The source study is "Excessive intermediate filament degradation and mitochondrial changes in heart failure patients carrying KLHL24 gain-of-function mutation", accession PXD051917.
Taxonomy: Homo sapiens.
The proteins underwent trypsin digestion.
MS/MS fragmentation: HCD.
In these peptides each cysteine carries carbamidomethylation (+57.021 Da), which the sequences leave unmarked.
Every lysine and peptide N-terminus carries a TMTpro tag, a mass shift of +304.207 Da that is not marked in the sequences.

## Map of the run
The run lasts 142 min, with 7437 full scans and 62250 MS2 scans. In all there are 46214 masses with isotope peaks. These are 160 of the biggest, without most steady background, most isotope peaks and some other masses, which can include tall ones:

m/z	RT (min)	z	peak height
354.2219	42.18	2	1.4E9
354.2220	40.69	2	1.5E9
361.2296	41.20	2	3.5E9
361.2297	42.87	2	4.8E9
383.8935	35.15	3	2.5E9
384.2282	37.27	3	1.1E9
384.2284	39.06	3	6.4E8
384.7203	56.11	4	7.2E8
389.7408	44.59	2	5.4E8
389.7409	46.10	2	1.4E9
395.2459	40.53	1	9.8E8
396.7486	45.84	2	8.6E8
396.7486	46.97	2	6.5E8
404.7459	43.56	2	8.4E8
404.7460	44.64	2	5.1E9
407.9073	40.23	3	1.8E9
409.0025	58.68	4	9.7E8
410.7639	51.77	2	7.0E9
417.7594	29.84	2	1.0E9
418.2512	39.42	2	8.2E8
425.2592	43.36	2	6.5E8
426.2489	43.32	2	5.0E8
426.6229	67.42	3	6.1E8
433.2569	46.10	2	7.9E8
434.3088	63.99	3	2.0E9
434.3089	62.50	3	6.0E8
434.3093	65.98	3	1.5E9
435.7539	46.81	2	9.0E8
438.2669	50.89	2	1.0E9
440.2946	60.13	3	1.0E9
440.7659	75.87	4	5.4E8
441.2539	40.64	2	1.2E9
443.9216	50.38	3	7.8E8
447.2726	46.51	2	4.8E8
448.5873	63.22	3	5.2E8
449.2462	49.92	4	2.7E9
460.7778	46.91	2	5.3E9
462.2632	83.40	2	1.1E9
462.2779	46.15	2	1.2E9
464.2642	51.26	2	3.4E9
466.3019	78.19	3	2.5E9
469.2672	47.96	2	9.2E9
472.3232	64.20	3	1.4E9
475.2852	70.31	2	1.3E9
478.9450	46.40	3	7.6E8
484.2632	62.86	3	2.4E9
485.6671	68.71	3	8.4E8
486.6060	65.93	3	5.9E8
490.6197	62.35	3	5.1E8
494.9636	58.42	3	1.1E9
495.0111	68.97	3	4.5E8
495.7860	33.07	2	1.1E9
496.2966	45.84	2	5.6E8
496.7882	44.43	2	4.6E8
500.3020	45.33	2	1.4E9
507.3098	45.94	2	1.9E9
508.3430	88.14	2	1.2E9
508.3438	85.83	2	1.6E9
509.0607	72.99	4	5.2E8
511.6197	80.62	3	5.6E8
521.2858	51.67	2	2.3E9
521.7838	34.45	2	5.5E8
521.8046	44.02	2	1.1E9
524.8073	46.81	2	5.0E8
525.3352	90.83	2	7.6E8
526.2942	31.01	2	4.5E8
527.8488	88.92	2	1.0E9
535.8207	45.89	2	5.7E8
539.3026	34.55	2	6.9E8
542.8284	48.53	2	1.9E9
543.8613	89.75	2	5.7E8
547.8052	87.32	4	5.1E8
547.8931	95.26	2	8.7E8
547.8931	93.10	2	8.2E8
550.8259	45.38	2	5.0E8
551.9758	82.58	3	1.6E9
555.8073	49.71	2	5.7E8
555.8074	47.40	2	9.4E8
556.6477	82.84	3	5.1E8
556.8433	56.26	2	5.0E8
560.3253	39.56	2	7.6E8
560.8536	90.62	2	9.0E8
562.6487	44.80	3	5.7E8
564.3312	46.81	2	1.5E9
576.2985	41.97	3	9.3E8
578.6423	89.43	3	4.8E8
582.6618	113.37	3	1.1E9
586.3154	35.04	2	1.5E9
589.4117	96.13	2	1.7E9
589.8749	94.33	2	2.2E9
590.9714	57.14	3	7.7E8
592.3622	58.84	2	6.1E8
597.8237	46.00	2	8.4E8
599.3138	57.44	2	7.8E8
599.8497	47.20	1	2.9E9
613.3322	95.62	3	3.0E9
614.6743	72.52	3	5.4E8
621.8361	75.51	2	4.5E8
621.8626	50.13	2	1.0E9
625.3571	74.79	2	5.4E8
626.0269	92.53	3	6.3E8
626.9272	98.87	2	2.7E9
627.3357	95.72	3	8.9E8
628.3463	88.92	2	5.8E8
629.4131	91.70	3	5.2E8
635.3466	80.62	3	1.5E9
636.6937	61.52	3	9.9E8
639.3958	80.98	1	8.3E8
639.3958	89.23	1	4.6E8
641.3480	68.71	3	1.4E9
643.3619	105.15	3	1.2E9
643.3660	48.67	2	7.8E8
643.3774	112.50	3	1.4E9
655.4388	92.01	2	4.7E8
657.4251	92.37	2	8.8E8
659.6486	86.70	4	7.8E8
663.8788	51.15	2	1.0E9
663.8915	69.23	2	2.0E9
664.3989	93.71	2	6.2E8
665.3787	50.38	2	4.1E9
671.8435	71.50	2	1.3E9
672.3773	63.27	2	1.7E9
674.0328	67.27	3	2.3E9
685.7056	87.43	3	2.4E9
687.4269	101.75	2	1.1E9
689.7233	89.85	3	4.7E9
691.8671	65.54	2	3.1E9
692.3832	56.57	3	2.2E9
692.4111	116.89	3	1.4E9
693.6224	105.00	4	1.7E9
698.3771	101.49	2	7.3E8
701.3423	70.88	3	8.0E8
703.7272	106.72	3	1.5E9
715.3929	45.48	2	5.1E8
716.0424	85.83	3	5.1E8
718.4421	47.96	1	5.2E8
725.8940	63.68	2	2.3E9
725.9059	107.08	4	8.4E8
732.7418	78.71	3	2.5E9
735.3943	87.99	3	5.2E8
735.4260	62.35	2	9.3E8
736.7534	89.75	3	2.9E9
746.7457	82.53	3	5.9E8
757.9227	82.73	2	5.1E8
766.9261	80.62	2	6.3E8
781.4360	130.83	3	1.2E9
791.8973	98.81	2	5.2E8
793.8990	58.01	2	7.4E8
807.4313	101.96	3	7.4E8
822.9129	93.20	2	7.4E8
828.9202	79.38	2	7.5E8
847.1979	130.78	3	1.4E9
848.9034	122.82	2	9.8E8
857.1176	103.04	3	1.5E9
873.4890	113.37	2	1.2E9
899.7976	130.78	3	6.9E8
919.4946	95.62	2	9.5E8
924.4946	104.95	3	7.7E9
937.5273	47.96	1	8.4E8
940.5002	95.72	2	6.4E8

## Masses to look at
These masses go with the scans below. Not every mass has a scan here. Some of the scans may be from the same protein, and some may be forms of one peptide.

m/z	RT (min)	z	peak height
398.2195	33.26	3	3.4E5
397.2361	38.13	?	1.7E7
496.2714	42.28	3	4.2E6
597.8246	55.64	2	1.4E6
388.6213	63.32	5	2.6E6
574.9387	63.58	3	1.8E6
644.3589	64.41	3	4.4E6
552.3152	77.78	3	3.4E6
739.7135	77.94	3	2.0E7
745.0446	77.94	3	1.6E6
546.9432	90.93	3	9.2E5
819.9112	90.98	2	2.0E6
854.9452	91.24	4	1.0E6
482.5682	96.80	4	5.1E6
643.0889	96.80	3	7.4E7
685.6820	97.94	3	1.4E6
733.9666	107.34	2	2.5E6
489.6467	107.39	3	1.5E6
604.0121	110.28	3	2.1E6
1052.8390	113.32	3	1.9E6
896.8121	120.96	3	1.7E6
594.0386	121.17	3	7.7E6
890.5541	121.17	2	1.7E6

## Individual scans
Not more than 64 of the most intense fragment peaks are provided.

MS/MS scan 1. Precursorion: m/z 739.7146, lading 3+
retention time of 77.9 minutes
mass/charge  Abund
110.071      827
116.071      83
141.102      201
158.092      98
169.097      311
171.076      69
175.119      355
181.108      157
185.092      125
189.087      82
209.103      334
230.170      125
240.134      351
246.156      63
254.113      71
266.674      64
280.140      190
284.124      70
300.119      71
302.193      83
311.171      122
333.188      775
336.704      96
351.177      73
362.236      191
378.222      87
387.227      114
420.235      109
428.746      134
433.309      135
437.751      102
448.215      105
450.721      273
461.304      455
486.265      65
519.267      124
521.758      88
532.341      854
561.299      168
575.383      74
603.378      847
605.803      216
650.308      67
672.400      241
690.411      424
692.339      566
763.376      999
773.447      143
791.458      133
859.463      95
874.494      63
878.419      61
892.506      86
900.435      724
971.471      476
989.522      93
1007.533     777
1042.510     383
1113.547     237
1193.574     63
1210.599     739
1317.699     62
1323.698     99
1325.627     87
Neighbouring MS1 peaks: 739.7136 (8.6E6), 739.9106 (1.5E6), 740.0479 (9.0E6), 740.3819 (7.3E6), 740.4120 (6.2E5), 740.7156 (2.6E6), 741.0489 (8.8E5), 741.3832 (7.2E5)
Proposed peptide: GVAASTTDPAAAHAMLDSAR, 0.99
Source protein: Talin-2 (TLN2, Q9Y4G6)
Interpreted peaks:
m/z 763.376: y7
m/z 532.341: b3
m/z 603.378: b4
m/z 110.071: H immonium
m/z 1007.533: b8
m/z 333.188: y3
m/z 1210.599: y12
m/z 900.435: y8
m/z 692.339: y6
m/z 971.471: y9
m/z 461.304: b2
m/z 690.411: b5
m/z 1042.510: y10
m/z 175.119: y1
m/z 240.134: int(PAA)
m/z 209.103: int(AH)
m/z 169.097: int(PA)
m/z 450.721: y8²⁺
m/z 672.400: b5-H2O
m/z 1113.547: y11
m/z 605.803: y12²⁺
m/z 141.102: int(PA-CO)
m/z 362.236: b1
m/z 280.140: int(AAH)
m/z 561.299: y5
m/z 181.108: int(AH-CO)
m/z 773.447: b6-H2O
m/z 433.309: a2
m/z 791.458: b6
m/z 519.267: int(PAAAHA)
m/z 311.171: int(PAAA)
m/z 448.215: y4
m/z 158.092: y1-NH3
m/z 989.522: b8-H2O
m/z 521.758: y10²⁺
m/z 1325.627: y13
m/z 892.506: b7
m/z 189.087: int(ST)
m/z 575.383: a4
m/z 351.177: int(AAAH)
m/z 284.124: int(DPA)
m/z 171.076: int(ST-H2O)
m/z 1193.574: y12-NH3
m/z 246.156: y2
m/z 874.494: b7-H2O
m/z 1317.699: b12

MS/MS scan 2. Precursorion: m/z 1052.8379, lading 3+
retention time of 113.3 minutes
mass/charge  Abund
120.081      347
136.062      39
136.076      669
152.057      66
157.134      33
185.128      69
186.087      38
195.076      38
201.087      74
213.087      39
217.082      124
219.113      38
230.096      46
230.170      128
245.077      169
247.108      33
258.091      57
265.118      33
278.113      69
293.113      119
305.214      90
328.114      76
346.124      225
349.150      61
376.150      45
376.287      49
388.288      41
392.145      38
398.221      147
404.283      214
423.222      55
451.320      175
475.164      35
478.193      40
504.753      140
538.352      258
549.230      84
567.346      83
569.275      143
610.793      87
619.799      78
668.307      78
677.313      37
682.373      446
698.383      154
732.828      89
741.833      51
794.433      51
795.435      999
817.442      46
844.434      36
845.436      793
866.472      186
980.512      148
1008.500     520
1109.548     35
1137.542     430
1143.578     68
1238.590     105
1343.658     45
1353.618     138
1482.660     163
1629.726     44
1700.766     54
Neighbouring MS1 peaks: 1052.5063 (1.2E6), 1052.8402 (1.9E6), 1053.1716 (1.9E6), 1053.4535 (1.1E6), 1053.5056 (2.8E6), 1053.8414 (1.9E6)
Proposed peptide: VYDYYETDEFAIAEYNAPCSK, 0.99
Source protein: Alpha-2-macroglobulin (A2M, P01023)
Interpreted peaks:
m/z 795.435: y4
m/z 845.436: b4
m/z 136.076: Y immonium
m/z 1008.500: b5
m/z 682.373: b3
m/z 1137.542: b6
m/z 120.081: F immonium
m/z 538.352: y2
m/z 346.124: int(ETD)
m/z 404.283: b1
m/z 866.472: y5
m/z 451.320: y1
m/z 245.077: int(DE)
m/z 1482.660: b9
m/z 698.383: y3
m/z 980.512: y6
m/z 398.221: y4²⁺
m/z 1353.618: b8
m/z 217.082: int(TD)
m/z 293.113: int(YE)
m/z 1238.590: b7
m/z 305.214: intact tag
m/z 567.346: b2
m/z 328.114: int(ETD-H2O)
m/z 201.087: int(AE)
m/z 278.113: int(YN)
m/z 185.128: int(AI)
m/z 1143.578: y7
m/z 349.150: int(YNA)
m/z 258.091: int(PC)
m/z 1700.766: b11
m/z 376.287: a1
m/z 230.096: int(PC-CO)
m/z 817.442: a4
m/z 1343.658: y9
m/z 1629.726: b10
m/z 478.193: int(AEYN)
m/z 219.113: int(FA)
m/z 186.087: int(NA)
m/z 392.145: int(DEF)
m/z 475.164: int(ETDE)
m/z 1109.548: a6
m/z 157.134: int(AI-CO)
m/z 265.118: int(YE-CO)

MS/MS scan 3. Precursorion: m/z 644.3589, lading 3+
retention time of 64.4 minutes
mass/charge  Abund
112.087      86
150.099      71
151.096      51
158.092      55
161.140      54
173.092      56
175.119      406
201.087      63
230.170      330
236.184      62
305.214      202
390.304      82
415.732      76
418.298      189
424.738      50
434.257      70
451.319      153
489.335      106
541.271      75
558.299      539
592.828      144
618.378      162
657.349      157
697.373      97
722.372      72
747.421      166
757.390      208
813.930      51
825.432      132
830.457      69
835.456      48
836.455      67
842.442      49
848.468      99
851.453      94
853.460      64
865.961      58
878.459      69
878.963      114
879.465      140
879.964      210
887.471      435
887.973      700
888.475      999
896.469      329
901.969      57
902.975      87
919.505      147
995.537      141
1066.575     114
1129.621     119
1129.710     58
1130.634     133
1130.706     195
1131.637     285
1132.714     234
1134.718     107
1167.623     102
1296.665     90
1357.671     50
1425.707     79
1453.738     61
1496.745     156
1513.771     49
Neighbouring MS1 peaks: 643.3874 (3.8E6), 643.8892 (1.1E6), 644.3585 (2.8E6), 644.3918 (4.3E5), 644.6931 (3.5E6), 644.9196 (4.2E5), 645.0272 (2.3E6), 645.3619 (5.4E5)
Proposed peptide: IAEETAVAQRPGGATR, 0.99
Source protein: Golgin subfamily A member 1 (GOLGA1, Q92805)
Interpreted peaks:
m/z 558.299: y6
m/z 175.119: y1
m/z 896.469: y9-NH3
m/z 757.390: y15²⁺
m/z 305.214: intact tag
m/z 418.298: b1
m/z 747.421: b4
m/z 618.378: b3
m/z 657.349: y13²⁺
m/z 1496.745: y15-NH3
m/z 919.505: b6
m/z 592.828: y12²⁺
m/z 995.537: y10-NH3
m/z 825.432: y8-NH3
m/z 1066.575: y11-NH3
m/z 489.335: b2
m/z 1167.623: y12-NH3
m/z 848.468: b5
m/z 697.373: y7-NH3
m/z 1296.665: y13-NH3
m/z 112.087: R-NH3 immonium
m/z 390.304: a1
m/z 1425.707: y14-NH3
m/z 541.271: y6-NH3
m/z 830.457: b5-H2O
m/z 201.087: int(AE)
m/z 173.092: int(TA)
m/z 158.092: y1-NH3
m/z 1513.771: y15

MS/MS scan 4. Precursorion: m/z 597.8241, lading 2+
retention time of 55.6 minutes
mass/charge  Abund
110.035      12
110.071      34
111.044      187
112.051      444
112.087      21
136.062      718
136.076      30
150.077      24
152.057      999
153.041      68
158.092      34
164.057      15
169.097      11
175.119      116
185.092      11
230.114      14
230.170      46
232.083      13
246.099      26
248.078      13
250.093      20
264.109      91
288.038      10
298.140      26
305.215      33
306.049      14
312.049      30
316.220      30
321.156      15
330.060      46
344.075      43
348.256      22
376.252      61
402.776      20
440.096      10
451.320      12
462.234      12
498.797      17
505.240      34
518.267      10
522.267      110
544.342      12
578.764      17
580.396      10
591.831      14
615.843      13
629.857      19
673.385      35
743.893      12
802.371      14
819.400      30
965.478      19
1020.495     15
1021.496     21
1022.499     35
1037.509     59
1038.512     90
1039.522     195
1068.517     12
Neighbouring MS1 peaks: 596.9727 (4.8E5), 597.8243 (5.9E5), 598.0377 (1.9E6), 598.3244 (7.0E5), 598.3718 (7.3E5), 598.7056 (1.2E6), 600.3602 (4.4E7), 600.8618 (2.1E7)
Proposed peptide: APAEPSYR, 0.90
Source protein: Histone-lysine N-methyltransferase SETDB1 (SETDB1, Q15047)
Interpreted peaks:
m/z 175.119: y1
m/z 522.267: y4
m/z 376.252: b1
m/z 673.385: b4
m/z 505.240: y4-NH3
m/z 158.092: y1-NH3
m/z 305.215: intact tag
m/z 819.400: y7
m/z 136.076: Y immonium
m/z 348.256: a1
m/z 112.087: R-NH3 immonium
m/z 321.156: y2-NH3
m/z 802.371: y7-NH3
m/z 544.342: b3

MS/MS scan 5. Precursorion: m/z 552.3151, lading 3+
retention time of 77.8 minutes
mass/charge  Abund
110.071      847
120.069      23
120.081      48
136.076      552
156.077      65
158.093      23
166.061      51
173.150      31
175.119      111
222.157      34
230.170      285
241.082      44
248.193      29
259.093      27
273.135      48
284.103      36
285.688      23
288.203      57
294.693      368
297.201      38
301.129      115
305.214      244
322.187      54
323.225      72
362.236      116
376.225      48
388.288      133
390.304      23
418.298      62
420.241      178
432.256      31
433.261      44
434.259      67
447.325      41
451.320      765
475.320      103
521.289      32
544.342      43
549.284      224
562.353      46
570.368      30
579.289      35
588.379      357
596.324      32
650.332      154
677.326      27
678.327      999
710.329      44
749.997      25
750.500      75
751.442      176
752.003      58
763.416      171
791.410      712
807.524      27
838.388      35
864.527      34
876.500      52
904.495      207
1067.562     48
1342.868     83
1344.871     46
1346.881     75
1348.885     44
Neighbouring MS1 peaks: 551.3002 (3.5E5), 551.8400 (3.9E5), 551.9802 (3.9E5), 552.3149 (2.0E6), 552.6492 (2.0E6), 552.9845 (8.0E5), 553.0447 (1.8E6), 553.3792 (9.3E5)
Proposed peptide: DEELIYHK, 0.99
Source protein: Endothelin-converting enzyme 1 (ECE1, P42892)
Interpreted peaks:
m/z 678.327: b3
m/z 110.071: H immonium
m/z 451.320: y1
m/z 791.410: b4
m/z 136.076: Y immonium
m/z 294.693: y2²⁺
m/z 588.379: y2
m/z 305.214: intact tag
m/z 549.284: b2
m/z 904.495: b5
m/z 420.241: b1
m/z 751.442: y3
m/z 763.416: a4
m/z 650.332: a3
m/z 301.129: int(YH)
m/z 876.500: a5
m/z 376.225: y3²⁺
m/z 1067.562: b6
m/z 273.135: int(YH-CO)
m/z 241.082: int(EE-H2O)
m/z 864.527: y4
m/z 521.289: a2
m/z 570.368: y2-H2O
m/z 259.093: int(EE)
Likely co-fragmented peptide: GISQEQMQEFR, 3+, precursor 552.95. Ions: y1 175.119, y2 322.187, b2 475.320, b3 562.353, y4 579.289, y5 710.329, y6 838.388

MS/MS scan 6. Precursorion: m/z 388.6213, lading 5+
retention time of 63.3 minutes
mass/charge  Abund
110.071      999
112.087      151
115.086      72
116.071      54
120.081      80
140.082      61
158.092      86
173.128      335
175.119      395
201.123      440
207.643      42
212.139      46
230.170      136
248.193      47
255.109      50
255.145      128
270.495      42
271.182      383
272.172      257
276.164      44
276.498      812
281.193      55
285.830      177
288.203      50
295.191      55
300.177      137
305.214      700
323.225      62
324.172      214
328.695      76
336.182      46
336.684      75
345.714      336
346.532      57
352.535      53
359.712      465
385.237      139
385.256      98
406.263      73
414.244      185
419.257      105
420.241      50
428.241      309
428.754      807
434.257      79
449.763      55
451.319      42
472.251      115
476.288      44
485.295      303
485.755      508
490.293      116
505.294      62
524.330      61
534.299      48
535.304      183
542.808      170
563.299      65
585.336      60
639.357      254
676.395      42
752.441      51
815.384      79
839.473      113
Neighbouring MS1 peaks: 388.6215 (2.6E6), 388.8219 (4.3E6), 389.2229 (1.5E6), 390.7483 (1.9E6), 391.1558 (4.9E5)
Proposed peptide: RQEHDISLDRIPR, 0.99
Source protein: Symplekin (SYMPK, Q92797)
Interpreted peaks:
m/z 110.071: H immonium
m/z 428.754: y7²⁺
m/z 305.214: intact tag
m/z 485.755: b5²⁺
m/z 359.712: b3²⁺
m/z 201.123: int(IS)
m/z 175.119: y1
m/z 271.182: y4²⁺
m/z 173.128: int(IS-CO)
m/z 428.241: b4²⁺
m/z 485.295: y8²⁺
m/z 272.172: y2
m/z 639.357: y5-NH3
m/z 324.172: b5³⁺
m/z 285.830: b4³⁺
m/z 542.808: y9²⁺
m/z 112.087: R-NH3 immonium
m/z 385.237: y6²⁺
m/z 255.145: y2-NH3
m/z 472.251: int(SLDR)
m/z 839.473: y7-NH3
m/z 385.256: y3
m/z 158.092: y1-NH3
m/z 328.695: y5²⁺
m/z 524.330: y4-NH3
m/z 295.191: b2²⁺
m/z 752.441: y6-NH3
m/z 420.241: y7-NH3²⁺
m/z 534.299: y9-NH3²⁺
m/z 476.288: y8-H2O²⁺

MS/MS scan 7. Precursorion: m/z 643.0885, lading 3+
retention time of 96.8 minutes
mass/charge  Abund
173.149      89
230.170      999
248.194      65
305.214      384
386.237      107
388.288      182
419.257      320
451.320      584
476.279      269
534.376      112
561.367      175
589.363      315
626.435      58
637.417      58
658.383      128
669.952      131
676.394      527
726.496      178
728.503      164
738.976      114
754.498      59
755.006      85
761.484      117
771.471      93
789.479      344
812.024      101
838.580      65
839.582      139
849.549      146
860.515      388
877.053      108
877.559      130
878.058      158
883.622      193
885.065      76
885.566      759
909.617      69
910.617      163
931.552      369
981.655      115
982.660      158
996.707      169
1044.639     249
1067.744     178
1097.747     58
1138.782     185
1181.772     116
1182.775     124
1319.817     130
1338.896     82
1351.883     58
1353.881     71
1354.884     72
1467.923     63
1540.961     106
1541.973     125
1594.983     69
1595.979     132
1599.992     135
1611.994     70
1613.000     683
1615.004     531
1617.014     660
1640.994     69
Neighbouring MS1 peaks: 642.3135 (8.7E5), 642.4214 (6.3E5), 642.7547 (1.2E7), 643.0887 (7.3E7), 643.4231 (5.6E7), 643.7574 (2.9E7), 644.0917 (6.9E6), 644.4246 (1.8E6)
Proposed peptide: NGLSLAALKK, 0.99
Source protein: Histone H1.5 (H1-5, P16401)
Interpreted peaks:
m/z 451.320: y1
m/z 676.394: b4
m/z 860.515: b6
m/z 305.214: intact tag
m/z 931.552: b7
m/z 789.479: b5
m/z 419.257: b1
m/z 589.363: b3
m/z 476.279: b2
m/z 1044.639: b8
m/z 883.622: y2
m/z 1138.782: y5
m/z 1067.744: y4
m/z 726.496: y8²⁺
m/z 561.367: a3
m/z 996.707: y3
m/z 669.952: y7²⁺
m/z 658.383: b4-H2O
m/z 761.484: a5
m/z 738.976: b9²⁺
m/z 534.376: y4²⁺
m/z 771.471: b5-H2O
m/z 755.006: y9²⁺
m/z 1338.896: y7
m/z 637.417: p-NH3³⁺
m/z 626.435: y6²⁺

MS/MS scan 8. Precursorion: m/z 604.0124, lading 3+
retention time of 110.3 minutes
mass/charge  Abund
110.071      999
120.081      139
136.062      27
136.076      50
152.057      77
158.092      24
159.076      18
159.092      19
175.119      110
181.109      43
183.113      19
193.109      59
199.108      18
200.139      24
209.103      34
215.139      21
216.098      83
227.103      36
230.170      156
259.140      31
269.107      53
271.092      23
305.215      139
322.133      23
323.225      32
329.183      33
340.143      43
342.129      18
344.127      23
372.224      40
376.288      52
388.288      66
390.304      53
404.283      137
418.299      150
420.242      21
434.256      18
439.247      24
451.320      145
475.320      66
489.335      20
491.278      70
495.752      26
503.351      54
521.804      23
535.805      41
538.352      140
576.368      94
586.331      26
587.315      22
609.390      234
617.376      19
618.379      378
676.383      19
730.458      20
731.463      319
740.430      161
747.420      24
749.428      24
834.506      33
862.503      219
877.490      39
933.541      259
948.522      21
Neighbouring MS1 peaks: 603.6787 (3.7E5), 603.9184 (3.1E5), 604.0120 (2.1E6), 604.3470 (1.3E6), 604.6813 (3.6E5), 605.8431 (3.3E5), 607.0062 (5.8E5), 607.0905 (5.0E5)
Proposed peptide: VVDLMAHMASK, 0.99
Source protein: Glyceraldehyde-3-phosphate dehydrogenase (GAPDH, P04406)
Interpreted peaks:
m/z 110.071: H immonium
m/z 618.379: b3
m/z 731.463: b4
m/z 933.541: b6
m/z 609.390: y3
m/z 862.503: b5
m/z 740.430: y4
m/z 451.320: y1
m/z 538.352: y2
m/z 305.215: intact tag
m/z 404.283: b1
m/z 503.351: b2
m/z 269.107: int(HM)
m/z 376.288: a1
m/z 181.109: int(AH-CO)
m/z 340.143: int(MAH)
m/z 535.805: b7²⁺
m/z 877.490: y5
m/z 209.103: int(AH)
m/z 834.506: a5
m/z 439.247: y5²⁺
m/z 948.522: y6
m/z 159.076: int(AS)

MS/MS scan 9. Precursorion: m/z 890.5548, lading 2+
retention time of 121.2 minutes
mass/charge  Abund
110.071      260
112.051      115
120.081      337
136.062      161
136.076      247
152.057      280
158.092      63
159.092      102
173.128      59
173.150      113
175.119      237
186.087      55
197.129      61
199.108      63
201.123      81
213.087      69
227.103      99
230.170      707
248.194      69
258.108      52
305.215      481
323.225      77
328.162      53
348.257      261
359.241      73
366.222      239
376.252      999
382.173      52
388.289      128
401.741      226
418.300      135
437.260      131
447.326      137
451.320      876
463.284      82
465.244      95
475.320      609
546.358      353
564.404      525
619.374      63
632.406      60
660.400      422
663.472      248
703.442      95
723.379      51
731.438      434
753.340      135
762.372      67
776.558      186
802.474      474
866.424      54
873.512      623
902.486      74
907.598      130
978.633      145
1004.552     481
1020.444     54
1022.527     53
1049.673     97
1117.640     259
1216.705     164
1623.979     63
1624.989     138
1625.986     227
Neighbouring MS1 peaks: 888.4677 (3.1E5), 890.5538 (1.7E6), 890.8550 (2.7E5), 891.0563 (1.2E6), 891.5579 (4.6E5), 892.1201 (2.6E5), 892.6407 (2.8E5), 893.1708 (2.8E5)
Proposed peptide: AVANAAAMLVLK, 0.99
Source protein: Talin-2 (TLN2, Q9Y4G6)
Interpreted peaks:
m/z 376.252: b1
m/z 451.320: y1
m/z 873.512: b7
m/z 475.320: b2
m/z 564.404: y2
m/z 305.215: intact tag
m/z 1004.552: b8
m/z 802.474: b6
m/z 731.438: b5
m/z 660.400: b4
m/z 546.358: b3
m/z 348.257: a1
m/z 1117.640: b9
m/z 663.472: y3
m/z 776.558: y4
m/z 1216.705: b10
m/z 978.633: y6
m/z 447.326: a2
m/z 907.598: y5
m/z 1049.673: y7
m/z 703.442: a5
m/z 158.092: int(AN-CO)
m/z 632.406: a4
m/z 186.087: int(AN)
m/z 328.162: int(ANAA)

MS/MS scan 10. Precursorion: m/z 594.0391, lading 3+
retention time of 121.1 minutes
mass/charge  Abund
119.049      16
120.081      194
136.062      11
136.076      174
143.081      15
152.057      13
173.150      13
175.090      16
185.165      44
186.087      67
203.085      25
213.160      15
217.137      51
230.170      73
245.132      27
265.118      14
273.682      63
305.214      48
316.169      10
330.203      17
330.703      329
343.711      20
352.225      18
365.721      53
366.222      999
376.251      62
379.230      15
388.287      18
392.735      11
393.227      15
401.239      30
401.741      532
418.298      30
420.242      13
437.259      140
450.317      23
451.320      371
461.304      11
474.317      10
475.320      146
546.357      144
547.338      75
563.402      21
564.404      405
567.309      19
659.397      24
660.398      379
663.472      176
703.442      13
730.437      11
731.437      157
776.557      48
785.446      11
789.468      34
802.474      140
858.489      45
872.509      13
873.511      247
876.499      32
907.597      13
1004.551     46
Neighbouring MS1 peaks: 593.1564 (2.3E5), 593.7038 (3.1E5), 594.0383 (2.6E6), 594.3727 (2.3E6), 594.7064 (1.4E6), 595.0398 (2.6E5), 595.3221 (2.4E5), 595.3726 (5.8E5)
Same neutral mass as scan 9, at another charge and at about the same time. The peaks in common include that scan's b6, b7, b8, y1, y2, y3, y4 and y5.
Proposed peptide: AVANAAAMLVLK, 0.99
Source protein: Talin-2 (TLN2, Q9Y4G6)
Interpreted peaks:
m/z 564.404: y2
m/z 660.398: b4
m/z 451.320: y1
m/z 873.511: b7
m/z 663.472: y3
m/z 731.437: b5
m/z 475.320: b2
m/z 546.357: b3
m/z 802.474: b6
m/z 186.087: int(AN)
m/z 376.251: b1
m/z 217.137: int(ML-CO)
m/z 776.557: y4
m/z 305.214: intact tag
m/z 1004.551: b8
m/z 185.165: int(LV-CO)
m/z 245.132: int(ML)
m/z 203.085: int(AM)
m/z 175.090: int(AM-CO)
m/z 143.081: int(AA)
m/z 213.160: int(LV)
m/z 703.442: a5
m/z 907.597: y5
m/z 785.446: b6-NH3
m/z 316.169: int(AML)

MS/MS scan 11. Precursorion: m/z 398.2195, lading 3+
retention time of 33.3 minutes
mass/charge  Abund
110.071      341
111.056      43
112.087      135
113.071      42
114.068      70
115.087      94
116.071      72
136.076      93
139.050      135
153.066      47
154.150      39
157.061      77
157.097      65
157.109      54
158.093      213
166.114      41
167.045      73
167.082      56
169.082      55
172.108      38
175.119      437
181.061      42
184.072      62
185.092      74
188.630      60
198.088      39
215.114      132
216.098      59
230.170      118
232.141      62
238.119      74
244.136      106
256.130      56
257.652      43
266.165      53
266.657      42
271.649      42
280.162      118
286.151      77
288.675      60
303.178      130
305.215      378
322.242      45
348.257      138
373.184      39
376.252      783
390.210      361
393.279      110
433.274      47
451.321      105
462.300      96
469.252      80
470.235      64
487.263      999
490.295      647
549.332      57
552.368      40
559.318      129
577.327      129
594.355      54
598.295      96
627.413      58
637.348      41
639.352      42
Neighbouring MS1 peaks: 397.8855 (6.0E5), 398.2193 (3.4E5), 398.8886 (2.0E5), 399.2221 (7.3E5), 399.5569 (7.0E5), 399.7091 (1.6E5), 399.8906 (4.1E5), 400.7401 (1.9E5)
Proposed peptide: ANSQPSAGR picked at isotope +1, 0.99
Source protein: Replication protein A 32 kDa subunit (RPA2, P15927)
Interpreted peaks:
m/z 487.263: y5
m/z 376.252: b1
m/z 490.295: b2
m/z 175.119: y1
m/z 305.215: intact tag
m/z 390.210: y4
m/z 158.093: y1-NH3
m/z 348.257: a1
m/z 112.087: R-NH3 immonium
m/z 215.114: y2-NH3
m/z 303.178: y3
m/z 559.318: b3-H2O
m/z 577.327: b3
m/z 244.136: y5²⁺
m/z 462.300: a2
m/z 598.295: y6-NH3
m/z 469.252: y5-H2O
m/z 286.151: y3-NH3
m/z 238.119: int(PSA-H2O)
m/z 185.092: int(PS)
m/z 157.097: int(PS-CO)
m/z 470.235: y5-NH3
m/z 232.141: y2
m/z 216.098: int(SQ)
m/z 549.332: a3
m/z 167.082: int(PS-H2O)
m/z 256.130: int(PSA)
m/z 157.109: y1-H2O
m/z 198.088: int(SQ-H2O)
m/z 373.184: y4-NH3

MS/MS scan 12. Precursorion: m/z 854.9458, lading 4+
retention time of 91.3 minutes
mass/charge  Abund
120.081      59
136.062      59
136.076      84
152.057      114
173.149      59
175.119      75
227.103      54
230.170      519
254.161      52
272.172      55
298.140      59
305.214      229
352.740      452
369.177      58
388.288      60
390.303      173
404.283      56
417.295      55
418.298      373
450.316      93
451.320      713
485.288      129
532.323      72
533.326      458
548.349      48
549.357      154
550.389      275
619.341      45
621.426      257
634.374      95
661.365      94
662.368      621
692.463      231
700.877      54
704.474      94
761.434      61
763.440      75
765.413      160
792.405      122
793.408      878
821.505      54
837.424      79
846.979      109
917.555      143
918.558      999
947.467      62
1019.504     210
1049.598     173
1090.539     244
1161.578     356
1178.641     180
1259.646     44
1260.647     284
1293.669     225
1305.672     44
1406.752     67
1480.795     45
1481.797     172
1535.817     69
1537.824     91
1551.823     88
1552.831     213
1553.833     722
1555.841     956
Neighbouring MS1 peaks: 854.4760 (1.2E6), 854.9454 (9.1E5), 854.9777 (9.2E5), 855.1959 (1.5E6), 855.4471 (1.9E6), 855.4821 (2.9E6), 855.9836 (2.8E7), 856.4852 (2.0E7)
Proposed peptide: ERVPEAQTGQASDYGLFLSDEDPRK, 0.60
Source protein: Talin-2 (TLN2, Q9Y4G6), if the peptide is right
Interpreted peaks:
m/z 451.320: y1
m/z 352.740: y3²⁺
m/z 305.214: intact tag
m/z 704.474: y3
m/z 136.076: Y immonium
m/z 837.424: b13²⁺
m/z 947.467: b15²⁺
m/z 120.081: F immonium
m/z 700.877: b10²⁺

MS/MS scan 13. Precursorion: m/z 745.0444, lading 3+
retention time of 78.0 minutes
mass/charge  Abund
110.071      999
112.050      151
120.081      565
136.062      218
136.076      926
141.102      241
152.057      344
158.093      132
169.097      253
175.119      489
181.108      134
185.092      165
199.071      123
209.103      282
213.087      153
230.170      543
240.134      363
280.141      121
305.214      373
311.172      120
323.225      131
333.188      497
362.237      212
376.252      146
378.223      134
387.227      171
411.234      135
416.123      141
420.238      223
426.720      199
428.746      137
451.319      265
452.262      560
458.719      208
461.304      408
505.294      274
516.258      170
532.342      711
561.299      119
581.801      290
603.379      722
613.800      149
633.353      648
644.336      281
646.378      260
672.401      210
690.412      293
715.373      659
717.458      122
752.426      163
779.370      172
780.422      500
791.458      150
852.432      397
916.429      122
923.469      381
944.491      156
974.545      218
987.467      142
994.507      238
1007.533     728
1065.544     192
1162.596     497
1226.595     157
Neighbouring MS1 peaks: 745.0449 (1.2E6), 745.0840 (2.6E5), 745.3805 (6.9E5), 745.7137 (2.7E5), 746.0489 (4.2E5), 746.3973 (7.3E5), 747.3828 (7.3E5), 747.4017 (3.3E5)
Relative to scan 1, the neutral mass is about 15.99 Da heavier. The peaks in common include scan 1's b3, b4, b5, b6, b8, y1, y3 and y5. Shifted by that mass, divided by the ion's charge: that scan's y7 to 779.370, y8 to 916.429, y8²⁺ to 458.719, y9 to 987.467, y12 to 1226.595.
Proposed peptide: GVAASTTDPAAAHAM[Oxidation]LDSAR, 0.99
Source protein: Talin-2 (TLN2, Q9Y4G6)
Interpreted peaks:
m/z 110.071: H immonium
m/z 1007.533: b8
m/z 603.379: b4
m/z 532.342: b3
m/z 715.373: y7-CH4SO
m/z 1162.596: y12-CH4SO
m/z 333.188: y3
m/z 175.119: y1
m/z 461.304: b2
m/z 852.432: y8-CH4SO
m/z 923.469: y9-CH4SO
m/z 305.214: intact tag
m/z 240.134: int(PAA)
m/z 690.412: b5
m/z 581.801: y12-CH4SO²⁺
m/z 644.336: y6-CH4SO
m/z 994.507: y10-CH4SO
m/z 362.237: b1
m/z 672.401: b5-H2O
m/z 458.719: y8²⁺
m/z 426.720: y8-CH4SO²⁺
m/z 1065.544: y11-CH4SO
m/z 779.370: y7
m/z 1226.595: y12
m/z 791.458: b6
m/z 613.800: y12²⁺
m/z 987.467: y9
m/z 158.093: y1-NH3
m/z 916.429: y8
m/z 280.141: int(AAH)
m/z 311.172: int(PAAA)
m/z 561.299: y5

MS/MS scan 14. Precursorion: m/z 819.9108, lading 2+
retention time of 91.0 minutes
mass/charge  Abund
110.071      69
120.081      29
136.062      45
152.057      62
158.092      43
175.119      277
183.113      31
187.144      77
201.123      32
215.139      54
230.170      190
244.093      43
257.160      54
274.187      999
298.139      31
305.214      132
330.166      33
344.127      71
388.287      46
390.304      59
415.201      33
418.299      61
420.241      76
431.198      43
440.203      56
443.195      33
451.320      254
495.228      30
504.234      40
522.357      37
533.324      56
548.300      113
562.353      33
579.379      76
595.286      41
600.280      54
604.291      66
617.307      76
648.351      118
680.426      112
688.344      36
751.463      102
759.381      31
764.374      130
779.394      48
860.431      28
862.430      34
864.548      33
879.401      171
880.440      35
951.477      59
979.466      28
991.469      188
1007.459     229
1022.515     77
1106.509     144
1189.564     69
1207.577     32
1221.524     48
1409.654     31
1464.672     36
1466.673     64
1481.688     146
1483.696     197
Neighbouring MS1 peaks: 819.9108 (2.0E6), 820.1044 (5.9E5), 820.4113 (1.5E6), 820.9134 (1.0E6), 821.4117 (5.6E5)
Proposed peptide: IDDMTAAPMDVR, 0.99
Source protein: Replication protein A 32 kDa subunit (RPA2, P15927)
Interpreted peaks:
m/z 274.187: y2
m/z 175.119: y1
m/z 991.469: y9
m/z 305.214: intact tag
m/z 648.351: b3
m/z 1022.515: b7
m/z 617.307: y5
m/z 344.127: int(PMD)
m/z 418.299: b1
m/z 951.477: b6
m/z 390.304: a1
m/z 533.324: b2
m/z 600.280: y5-NH3
m/z 257.160: y2-NH3
m/z 779.394: b4
m/z 1221.524: y11
m/z 158.092: y1-NH3
m/z 688.344: y6
m/z 880.440: b5
m/z 862.430: b5-H2O
m/z 443.195: int(PMDV)
m/z 759.381: y7
m/z 860.431: y8
Likely co-fragmented peptide: DQTDDQVTIDSALATQK, 3+, precursor 819.77. Ions: y1 451.320, b2 548.300, y2 579.379, y3 680.426, y4 751.463, b4 764.374, y5 864.548, b5 879.401, b6 1007.459, b8 1207.577

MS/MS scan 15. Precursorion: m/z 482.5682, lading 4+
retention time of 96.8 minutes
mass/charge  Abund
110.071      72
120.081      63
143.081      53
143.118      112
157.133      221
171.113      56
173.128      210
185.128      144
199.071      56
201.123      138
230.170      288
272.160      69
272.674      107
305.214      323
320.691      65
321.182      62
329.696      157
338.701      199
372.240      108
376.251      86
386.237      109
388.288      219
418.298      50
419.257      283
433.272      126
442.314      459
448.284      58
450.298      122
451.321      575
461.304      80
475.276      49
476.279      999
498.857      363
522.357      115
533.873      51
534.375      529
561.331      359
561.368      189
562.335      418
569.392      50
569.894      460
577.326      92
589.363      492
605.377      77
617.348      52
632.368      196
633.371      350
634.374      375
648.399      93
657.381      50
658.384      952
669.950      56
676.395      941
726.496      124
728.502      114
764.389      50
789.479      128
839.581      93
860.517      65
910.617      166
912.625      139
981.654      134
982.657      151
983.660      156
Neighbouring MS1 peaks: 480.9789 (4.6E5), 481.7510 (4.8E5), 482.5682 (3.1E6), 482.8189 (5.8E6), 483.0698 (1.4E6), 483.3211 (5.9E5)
Same neutral mass as scan 7, in a different charge state and at about the same time. Recurring here: scan 7's b3, b4, b5, b6, y1, y4²⁺, y7²⁺ and y8²⁺.
Proposed peptide: NGLSLAALKK, 0.99
Source protein: Histone H1.5 (H1-5, P16401)
Interpreted peaks:
m/z 476.279: b2
m/z 658.384: b4-H2O
m/z 676.395: b4
m/z 451.321: y1
m/z 534.375: y4²⁺
m/z 589.363: b3
m/z 569.894: y5²⁺
m/z 442.314: y2²⁺
m/z 498.857: y3²⁺
m/z 305.214: intact tag
m/z 419.257: b1
m/z 157.133: int(LA-CO)
m/z 173.128: int(LS-CO)
m/z 561.368: a3
m/z 185.128: int(LA)
m/z 201.123: int(LS)
m/z 789.479: b5
m/z 726.496: y8²⁺
m/z 143.118: int(GL-CO)
m/z 648.399: a4
m/z 272.160: int(SLA)
m/z 860.517: b6
m/z 448.284: a2
m/z 171.113: int(GL)
m/z 669.950: y7²⁺
m/z 143.081: int(AA)

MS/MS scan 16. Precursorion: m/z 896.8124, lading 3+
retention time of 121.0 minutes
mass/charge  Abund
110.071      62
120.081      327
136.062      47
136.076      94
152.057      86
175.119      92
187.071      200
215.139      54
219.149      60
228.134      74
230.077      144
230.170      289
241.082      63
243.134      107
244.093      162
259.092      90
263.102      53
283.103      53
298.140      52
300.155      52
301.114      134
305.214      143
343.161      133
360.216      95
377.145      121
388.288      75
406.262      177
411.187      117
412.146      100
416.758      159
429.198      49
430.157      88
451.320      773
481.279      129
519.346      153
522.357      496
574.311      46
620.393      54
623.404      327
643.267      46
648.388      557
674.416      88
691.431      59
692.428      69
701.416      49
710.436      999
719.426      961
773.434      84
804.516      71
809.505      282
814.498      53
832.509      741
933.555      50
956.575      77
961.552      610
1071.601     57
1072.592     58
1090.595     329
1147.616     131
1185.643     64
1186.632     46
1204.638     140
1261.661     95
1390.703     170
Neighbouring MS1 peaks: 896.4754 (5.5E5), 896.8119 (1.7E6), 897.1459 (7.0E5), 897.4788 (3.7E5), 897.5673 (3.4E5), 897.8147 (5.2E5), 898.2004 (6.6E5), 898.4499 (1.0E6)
Proposed peptide: TLEALEEGGGELNDFVSTAK, 0.99
Source protein: Protein strawberry notch homolog 1 (SBNO1, A3KN83)
Interpreted peaks:
m/z 710.436: y4
m/z 719.426: b4
m/z 451.320: y1
m/z 832.509: b5
m/z 961.552: b6
m/z 648.388: b3
m/z 522.357: y2
m/z 1090.595: b7
m/z 120.081: F immonium
m/z 623.404: y3
m/z 809.505: y5
m/z 187.071: int(EG)
m/z 406.262: b1
m/z 1390.703: b11
m/z 244.093: int(EGG)
m/z 519.346: b2
m/z 230.077: int(ND)
m/z 305.214: intact tag
m/z 1204.638: b9
m/z 301.114: int(EGGG)
m/z 343.161: int(LND)
m/z 1147.616: b8
m/z 377.145: int(NDF)
m/z 243.134: int(LE)
m/z 1261.661: b10
m/z 259.092: int(EE)
m/z 956.575: y6
m/z 228.134: int(LN)
m/z 804.516: a5
m/z 692.428: y4-H2O
m/z 1185.643: y8
m/z 241.082: int(EE-H2O)
m/z 691.431: a4
m/z 1072.592: b7-H2O
m/z 1071.601: y7
m/z 215.139: int(LE-CO)
m/z 620.393: a3
m/z 263.102: int(DF)
m/z 814.498: b5-H2O
m/z 300.155: int(GEL)
m/z 933.555: a6
m/z 429.198: int(LEEG)
m/z 701.416: b4-H2O
m/z 1186.632: b9-H2O

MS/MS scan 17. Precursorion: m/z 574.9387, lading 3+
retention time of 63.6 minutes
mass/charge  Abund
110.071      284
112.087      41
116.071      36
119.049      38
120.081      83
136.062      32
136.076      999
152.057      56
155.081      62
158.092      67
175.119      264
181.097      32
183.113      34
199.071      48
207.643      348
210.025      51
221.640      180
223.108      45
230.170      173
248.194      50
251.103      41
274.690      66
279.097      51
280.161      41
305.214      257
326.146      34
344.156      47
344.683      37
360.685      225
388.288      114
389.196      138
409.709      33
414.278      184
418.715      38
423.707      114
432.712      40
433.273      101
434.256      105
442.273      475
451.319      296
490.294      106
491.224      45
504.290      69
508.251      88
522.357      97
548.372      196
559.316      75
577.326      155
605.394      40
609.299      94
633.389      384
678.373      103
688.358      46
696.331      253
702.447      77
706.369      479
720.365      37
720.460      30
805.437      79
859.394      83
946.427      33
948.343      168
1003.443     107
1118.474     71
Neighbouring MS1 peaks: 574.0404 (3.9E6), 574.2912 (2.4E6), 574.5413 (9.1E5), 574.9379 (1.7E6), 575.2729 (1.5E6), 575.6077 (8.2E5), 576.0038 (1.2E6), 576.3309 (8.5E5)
Proposed peptide: HYDGSYSTFGER, 0.99
Source protein: Alpha-2-macroglobulin (A2M, P01023)
Interpreted peaks:
m/z 136.076: Y immonium
m/z 442.273: b1
m/z 110.071: H immonium
m/z 175.119: y1
m/z 305.214: intact tag
m/z 696.331: y6
m/z 360.685: b3²⁺
m/z 414.278: a1
m/z 221.640: b1²⁺
m/z 389.196: b4²⁺
m/z 423.707: b5-H2O²⁺
m/z 1003.443: y9
m/z 609.299: y5
m/z 508.251: y4
m/z 120.081: F immonium
m/z 859.394: y7
m/z 1118.474: y10
m/z 158.092: y1-NH3
m/z 279.097: int(YD)
m/z 344.156: y3-NH3
m/z 491.224: y4-NH3
m/z 223.108: int(SY-CO)
m/z 251.103: int(SY)
m/z 112.087: R-NH3 immonium
m/z 432.712: b5²⁺
m/z 720.365: b3
m/z 946.427: y8
m/z 181.097: y3²⁺

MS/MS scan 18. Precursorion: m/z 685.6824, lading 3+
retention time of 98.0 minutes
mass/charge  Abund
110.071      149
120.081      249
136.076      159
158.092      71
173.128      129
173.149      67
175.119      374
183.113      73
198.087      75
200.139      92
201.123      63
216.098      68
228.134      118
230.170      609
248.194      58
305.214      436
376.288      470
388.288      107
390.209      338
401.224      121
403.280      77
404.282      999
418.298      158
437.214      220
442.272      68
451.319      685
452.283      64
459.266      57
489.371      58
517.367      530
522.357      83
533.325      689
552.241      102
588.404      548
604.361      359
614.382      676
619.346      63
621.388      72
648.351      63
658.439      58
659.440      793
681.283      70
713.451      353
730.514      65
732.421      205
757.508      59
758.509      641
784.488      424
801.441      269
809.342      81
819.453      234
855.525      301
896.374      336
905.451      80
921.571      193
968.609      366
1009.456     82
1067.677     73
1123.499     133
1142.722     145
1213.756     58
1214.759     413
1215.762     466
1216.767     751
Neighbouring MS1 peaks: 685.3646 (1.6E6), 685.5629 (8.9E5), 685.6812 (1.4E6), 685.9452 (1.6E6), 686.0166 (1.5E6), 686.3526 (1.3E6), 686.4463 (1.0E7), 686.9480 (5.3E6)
Proposed peptide: LDAQSLNLSQEDFDR, 0.99
Source protein: Rab5 GDP/GTP exchange factor (RABGEF1, Q9UJ41)
Interpreted peaks:
m/z 533.325: b2
m/z 305.214: intact tag
m/z 175.119: y1
m/z 604.361: b3
m/z 896.374: y7
m/z 801.441: b5-H2O
m/z 120.081: F immonium
m/z 819.453: b5
m/z 437.214: y3
m/z 732.421: b4
m/z 418.298: b1
m/z 1123.499: y9
m/z 552.241: y4
m/z 1009.456: y8
m/z 809.342: y6
m/z 158.092: y1-NH3
m/z 681.283: y5

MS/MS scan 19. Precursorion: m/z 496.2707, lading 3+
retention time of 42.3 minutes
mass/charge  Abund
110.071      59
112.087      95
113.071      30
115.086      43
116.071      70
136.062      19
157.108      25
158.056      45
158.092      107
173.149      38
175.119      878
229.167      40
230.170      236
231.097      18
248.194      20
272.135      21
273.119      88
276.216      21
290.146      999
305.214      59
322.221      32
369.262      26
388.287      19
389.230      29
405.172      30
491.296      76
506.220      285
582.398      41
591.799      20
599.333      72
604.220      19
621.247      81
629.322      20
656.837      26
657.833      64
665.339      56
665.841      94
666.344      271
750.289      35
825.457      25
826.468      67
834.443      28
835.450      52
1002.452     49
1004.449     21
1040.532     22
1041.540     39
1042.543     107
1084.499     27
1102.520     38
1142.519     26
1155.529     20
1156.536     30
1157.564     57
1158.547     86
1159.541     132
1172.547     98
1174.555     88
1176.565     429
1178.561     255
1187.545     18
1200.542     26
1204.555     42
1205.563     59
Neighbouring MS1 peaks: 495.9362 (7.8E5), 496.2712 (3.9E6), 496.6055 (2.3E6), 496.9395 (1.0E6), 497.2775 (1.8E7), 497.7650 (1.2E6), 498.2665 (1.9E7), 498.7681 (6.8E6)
Proposed peptide: KEDTDDR, 0.99
Source protein: Histone-lysine N-methyltransferase SETDB1 (SETDB1, Q15047)
Interpreted peaks:
m/z 290.146: y2
m/z 175.119: y1
m/z 506.220: y4
m/z 158.092: y1-NH3
m/z 112.087: R-NH3 immonium
m/z 273.119: y2-NH3
m/z 621.247: y5
m/z 491.296: b3²⁺
m/z 599.333: b5²⁺
m/z 305.214: intact tag
m/z 750.289: y6
m/z 405.172: y3
m/z 369.262: b1²⁺
m/z 157.108: y1-H2O
m/z 272.135: y2-H2O
m/z 604.220: y5-NH3

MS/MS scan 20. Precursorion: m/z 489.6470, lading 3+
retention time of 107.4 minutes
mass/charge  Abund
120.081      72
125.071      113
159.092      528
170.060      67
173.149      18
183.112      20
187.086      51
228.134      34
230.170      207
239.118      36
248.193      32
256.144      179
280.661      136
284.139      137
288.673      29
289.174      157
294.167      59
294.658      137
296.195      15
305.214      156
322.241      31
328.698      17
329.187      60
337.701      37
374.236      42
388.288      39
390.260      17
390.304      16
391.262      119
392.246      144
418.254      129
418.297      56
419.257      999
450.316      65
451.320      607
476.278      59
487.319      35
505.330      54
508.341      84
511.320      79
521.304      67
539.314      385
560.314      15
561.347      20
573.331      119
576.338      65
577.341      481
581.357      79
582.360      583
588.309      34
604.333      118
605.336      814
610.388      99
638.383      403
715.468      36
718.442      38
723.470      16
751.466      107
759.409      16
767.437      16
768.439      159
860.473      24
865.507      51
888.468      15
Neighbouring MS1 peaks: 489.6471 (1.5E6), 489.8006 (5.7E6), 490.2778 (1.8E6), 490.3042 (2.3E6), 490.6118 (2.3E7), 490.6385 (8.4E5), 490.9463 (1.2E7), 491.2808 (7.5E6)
Proposed peptide: LSPIMLGK, 0.90
Source protein: Desumoylating isopeptidase 1 (DESI1, Q6ICB0)
Interpreted peaks:
m/z 451.320: y1
m/z 305.214: intact tag
m/z 508.341: y2
m/z 418.297: b1
m/z 505.330: b2
m/z 715.468: b4
m/z 487.319: b2-H2O
m/z 390.304: a1

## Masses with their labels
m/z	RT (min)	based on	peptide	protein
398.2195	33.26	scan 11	ANSQPSAGR picked at isotope +1	RPA2
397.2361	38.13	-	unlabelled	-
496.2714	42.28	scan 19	KEDTDDR	SETDB1
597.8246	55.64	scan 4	APAEPSYR	SETDB1
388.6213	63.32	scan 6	RQEHDISLDRIPR	SYMPK
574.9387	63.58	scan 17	HYDGSYSTFGER	A2M
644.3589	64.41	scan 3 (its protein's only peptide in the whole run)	IAEETAVAQRPGGATR	GOLGA1 (rests on one peptide)
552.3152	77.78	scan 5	DEELIYHK	ECE1
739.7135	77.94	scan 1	GVAASTTDPAAAHAMLDSAR	TLN2
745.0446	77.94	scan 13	GVAASTTDPAAAHAM[Oxidation]LDSAR	TLN2
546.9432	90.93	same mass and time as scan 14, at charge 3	IDDMTAAPMDVR	RPA2
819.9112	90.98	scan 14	IDDMTAAPMDVR	RPA2
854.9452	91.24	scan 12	ERVPEAQTGQASDYGLFLSDEDPRK (uncertain)	TLN2, if the peptide is right
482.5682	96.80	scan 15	NGLSLAALKK	H1-5
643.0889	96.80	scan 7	NGLSLAALKK	H1-5
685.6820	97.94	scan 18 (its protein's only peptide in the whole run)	LDAQSLNLSQEDFDR	RABGEF1 (rests on one peptide)
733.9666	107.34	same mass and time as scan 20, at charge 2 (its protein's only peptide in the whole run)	LSPIMLGK	DESI1 (rests on one peptide)
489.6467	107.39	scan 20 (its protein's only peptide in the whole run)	LSPIMLGK	DESI1 (rests on one peptide)
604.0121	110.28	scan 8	VVDLMAHMASK	GAPDH
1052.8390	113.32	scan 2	VYDYYETDEFAIAEYNAPCSK	A2M
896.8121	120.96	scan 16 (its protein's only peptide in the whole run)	TLEALEEGGGELNDFVSTAK	SBNO1 (rests on one peptide)
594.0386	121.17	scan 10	AVANAAAMLVLK	TLN2
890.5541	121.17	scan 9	AVANAAAMLVLK	TLN2

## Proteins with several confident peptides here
- Scans 1, 9, 10 and 13: 2 peptides of Talin-2 (TLN2, Q9Y4G6). These scans cover residues 677-688 and 1139-1158 of its 2542 residues. Scan 12 may belong here too.
- Scans 2 and 17: 2 peptides of Alpha-2-macroglobulin (A2M, P01023). These scans cover residues 1020-1031 and 1449-1469 of its 1474 residues.
- Scans 4 and 19: 2 peptides of Histone-lysine N-methyltransferase SETDB1 (SETDB1, Q15047). These scans cover residues 558-565 and 1042-1048 of its 1291 residues.
- Scans 11 and 14: 2 peptides of Replication protein A 32 kDa subunit (RPA2, P15927). These scans cover residues 94-105 and 172-180 of its 270 residues.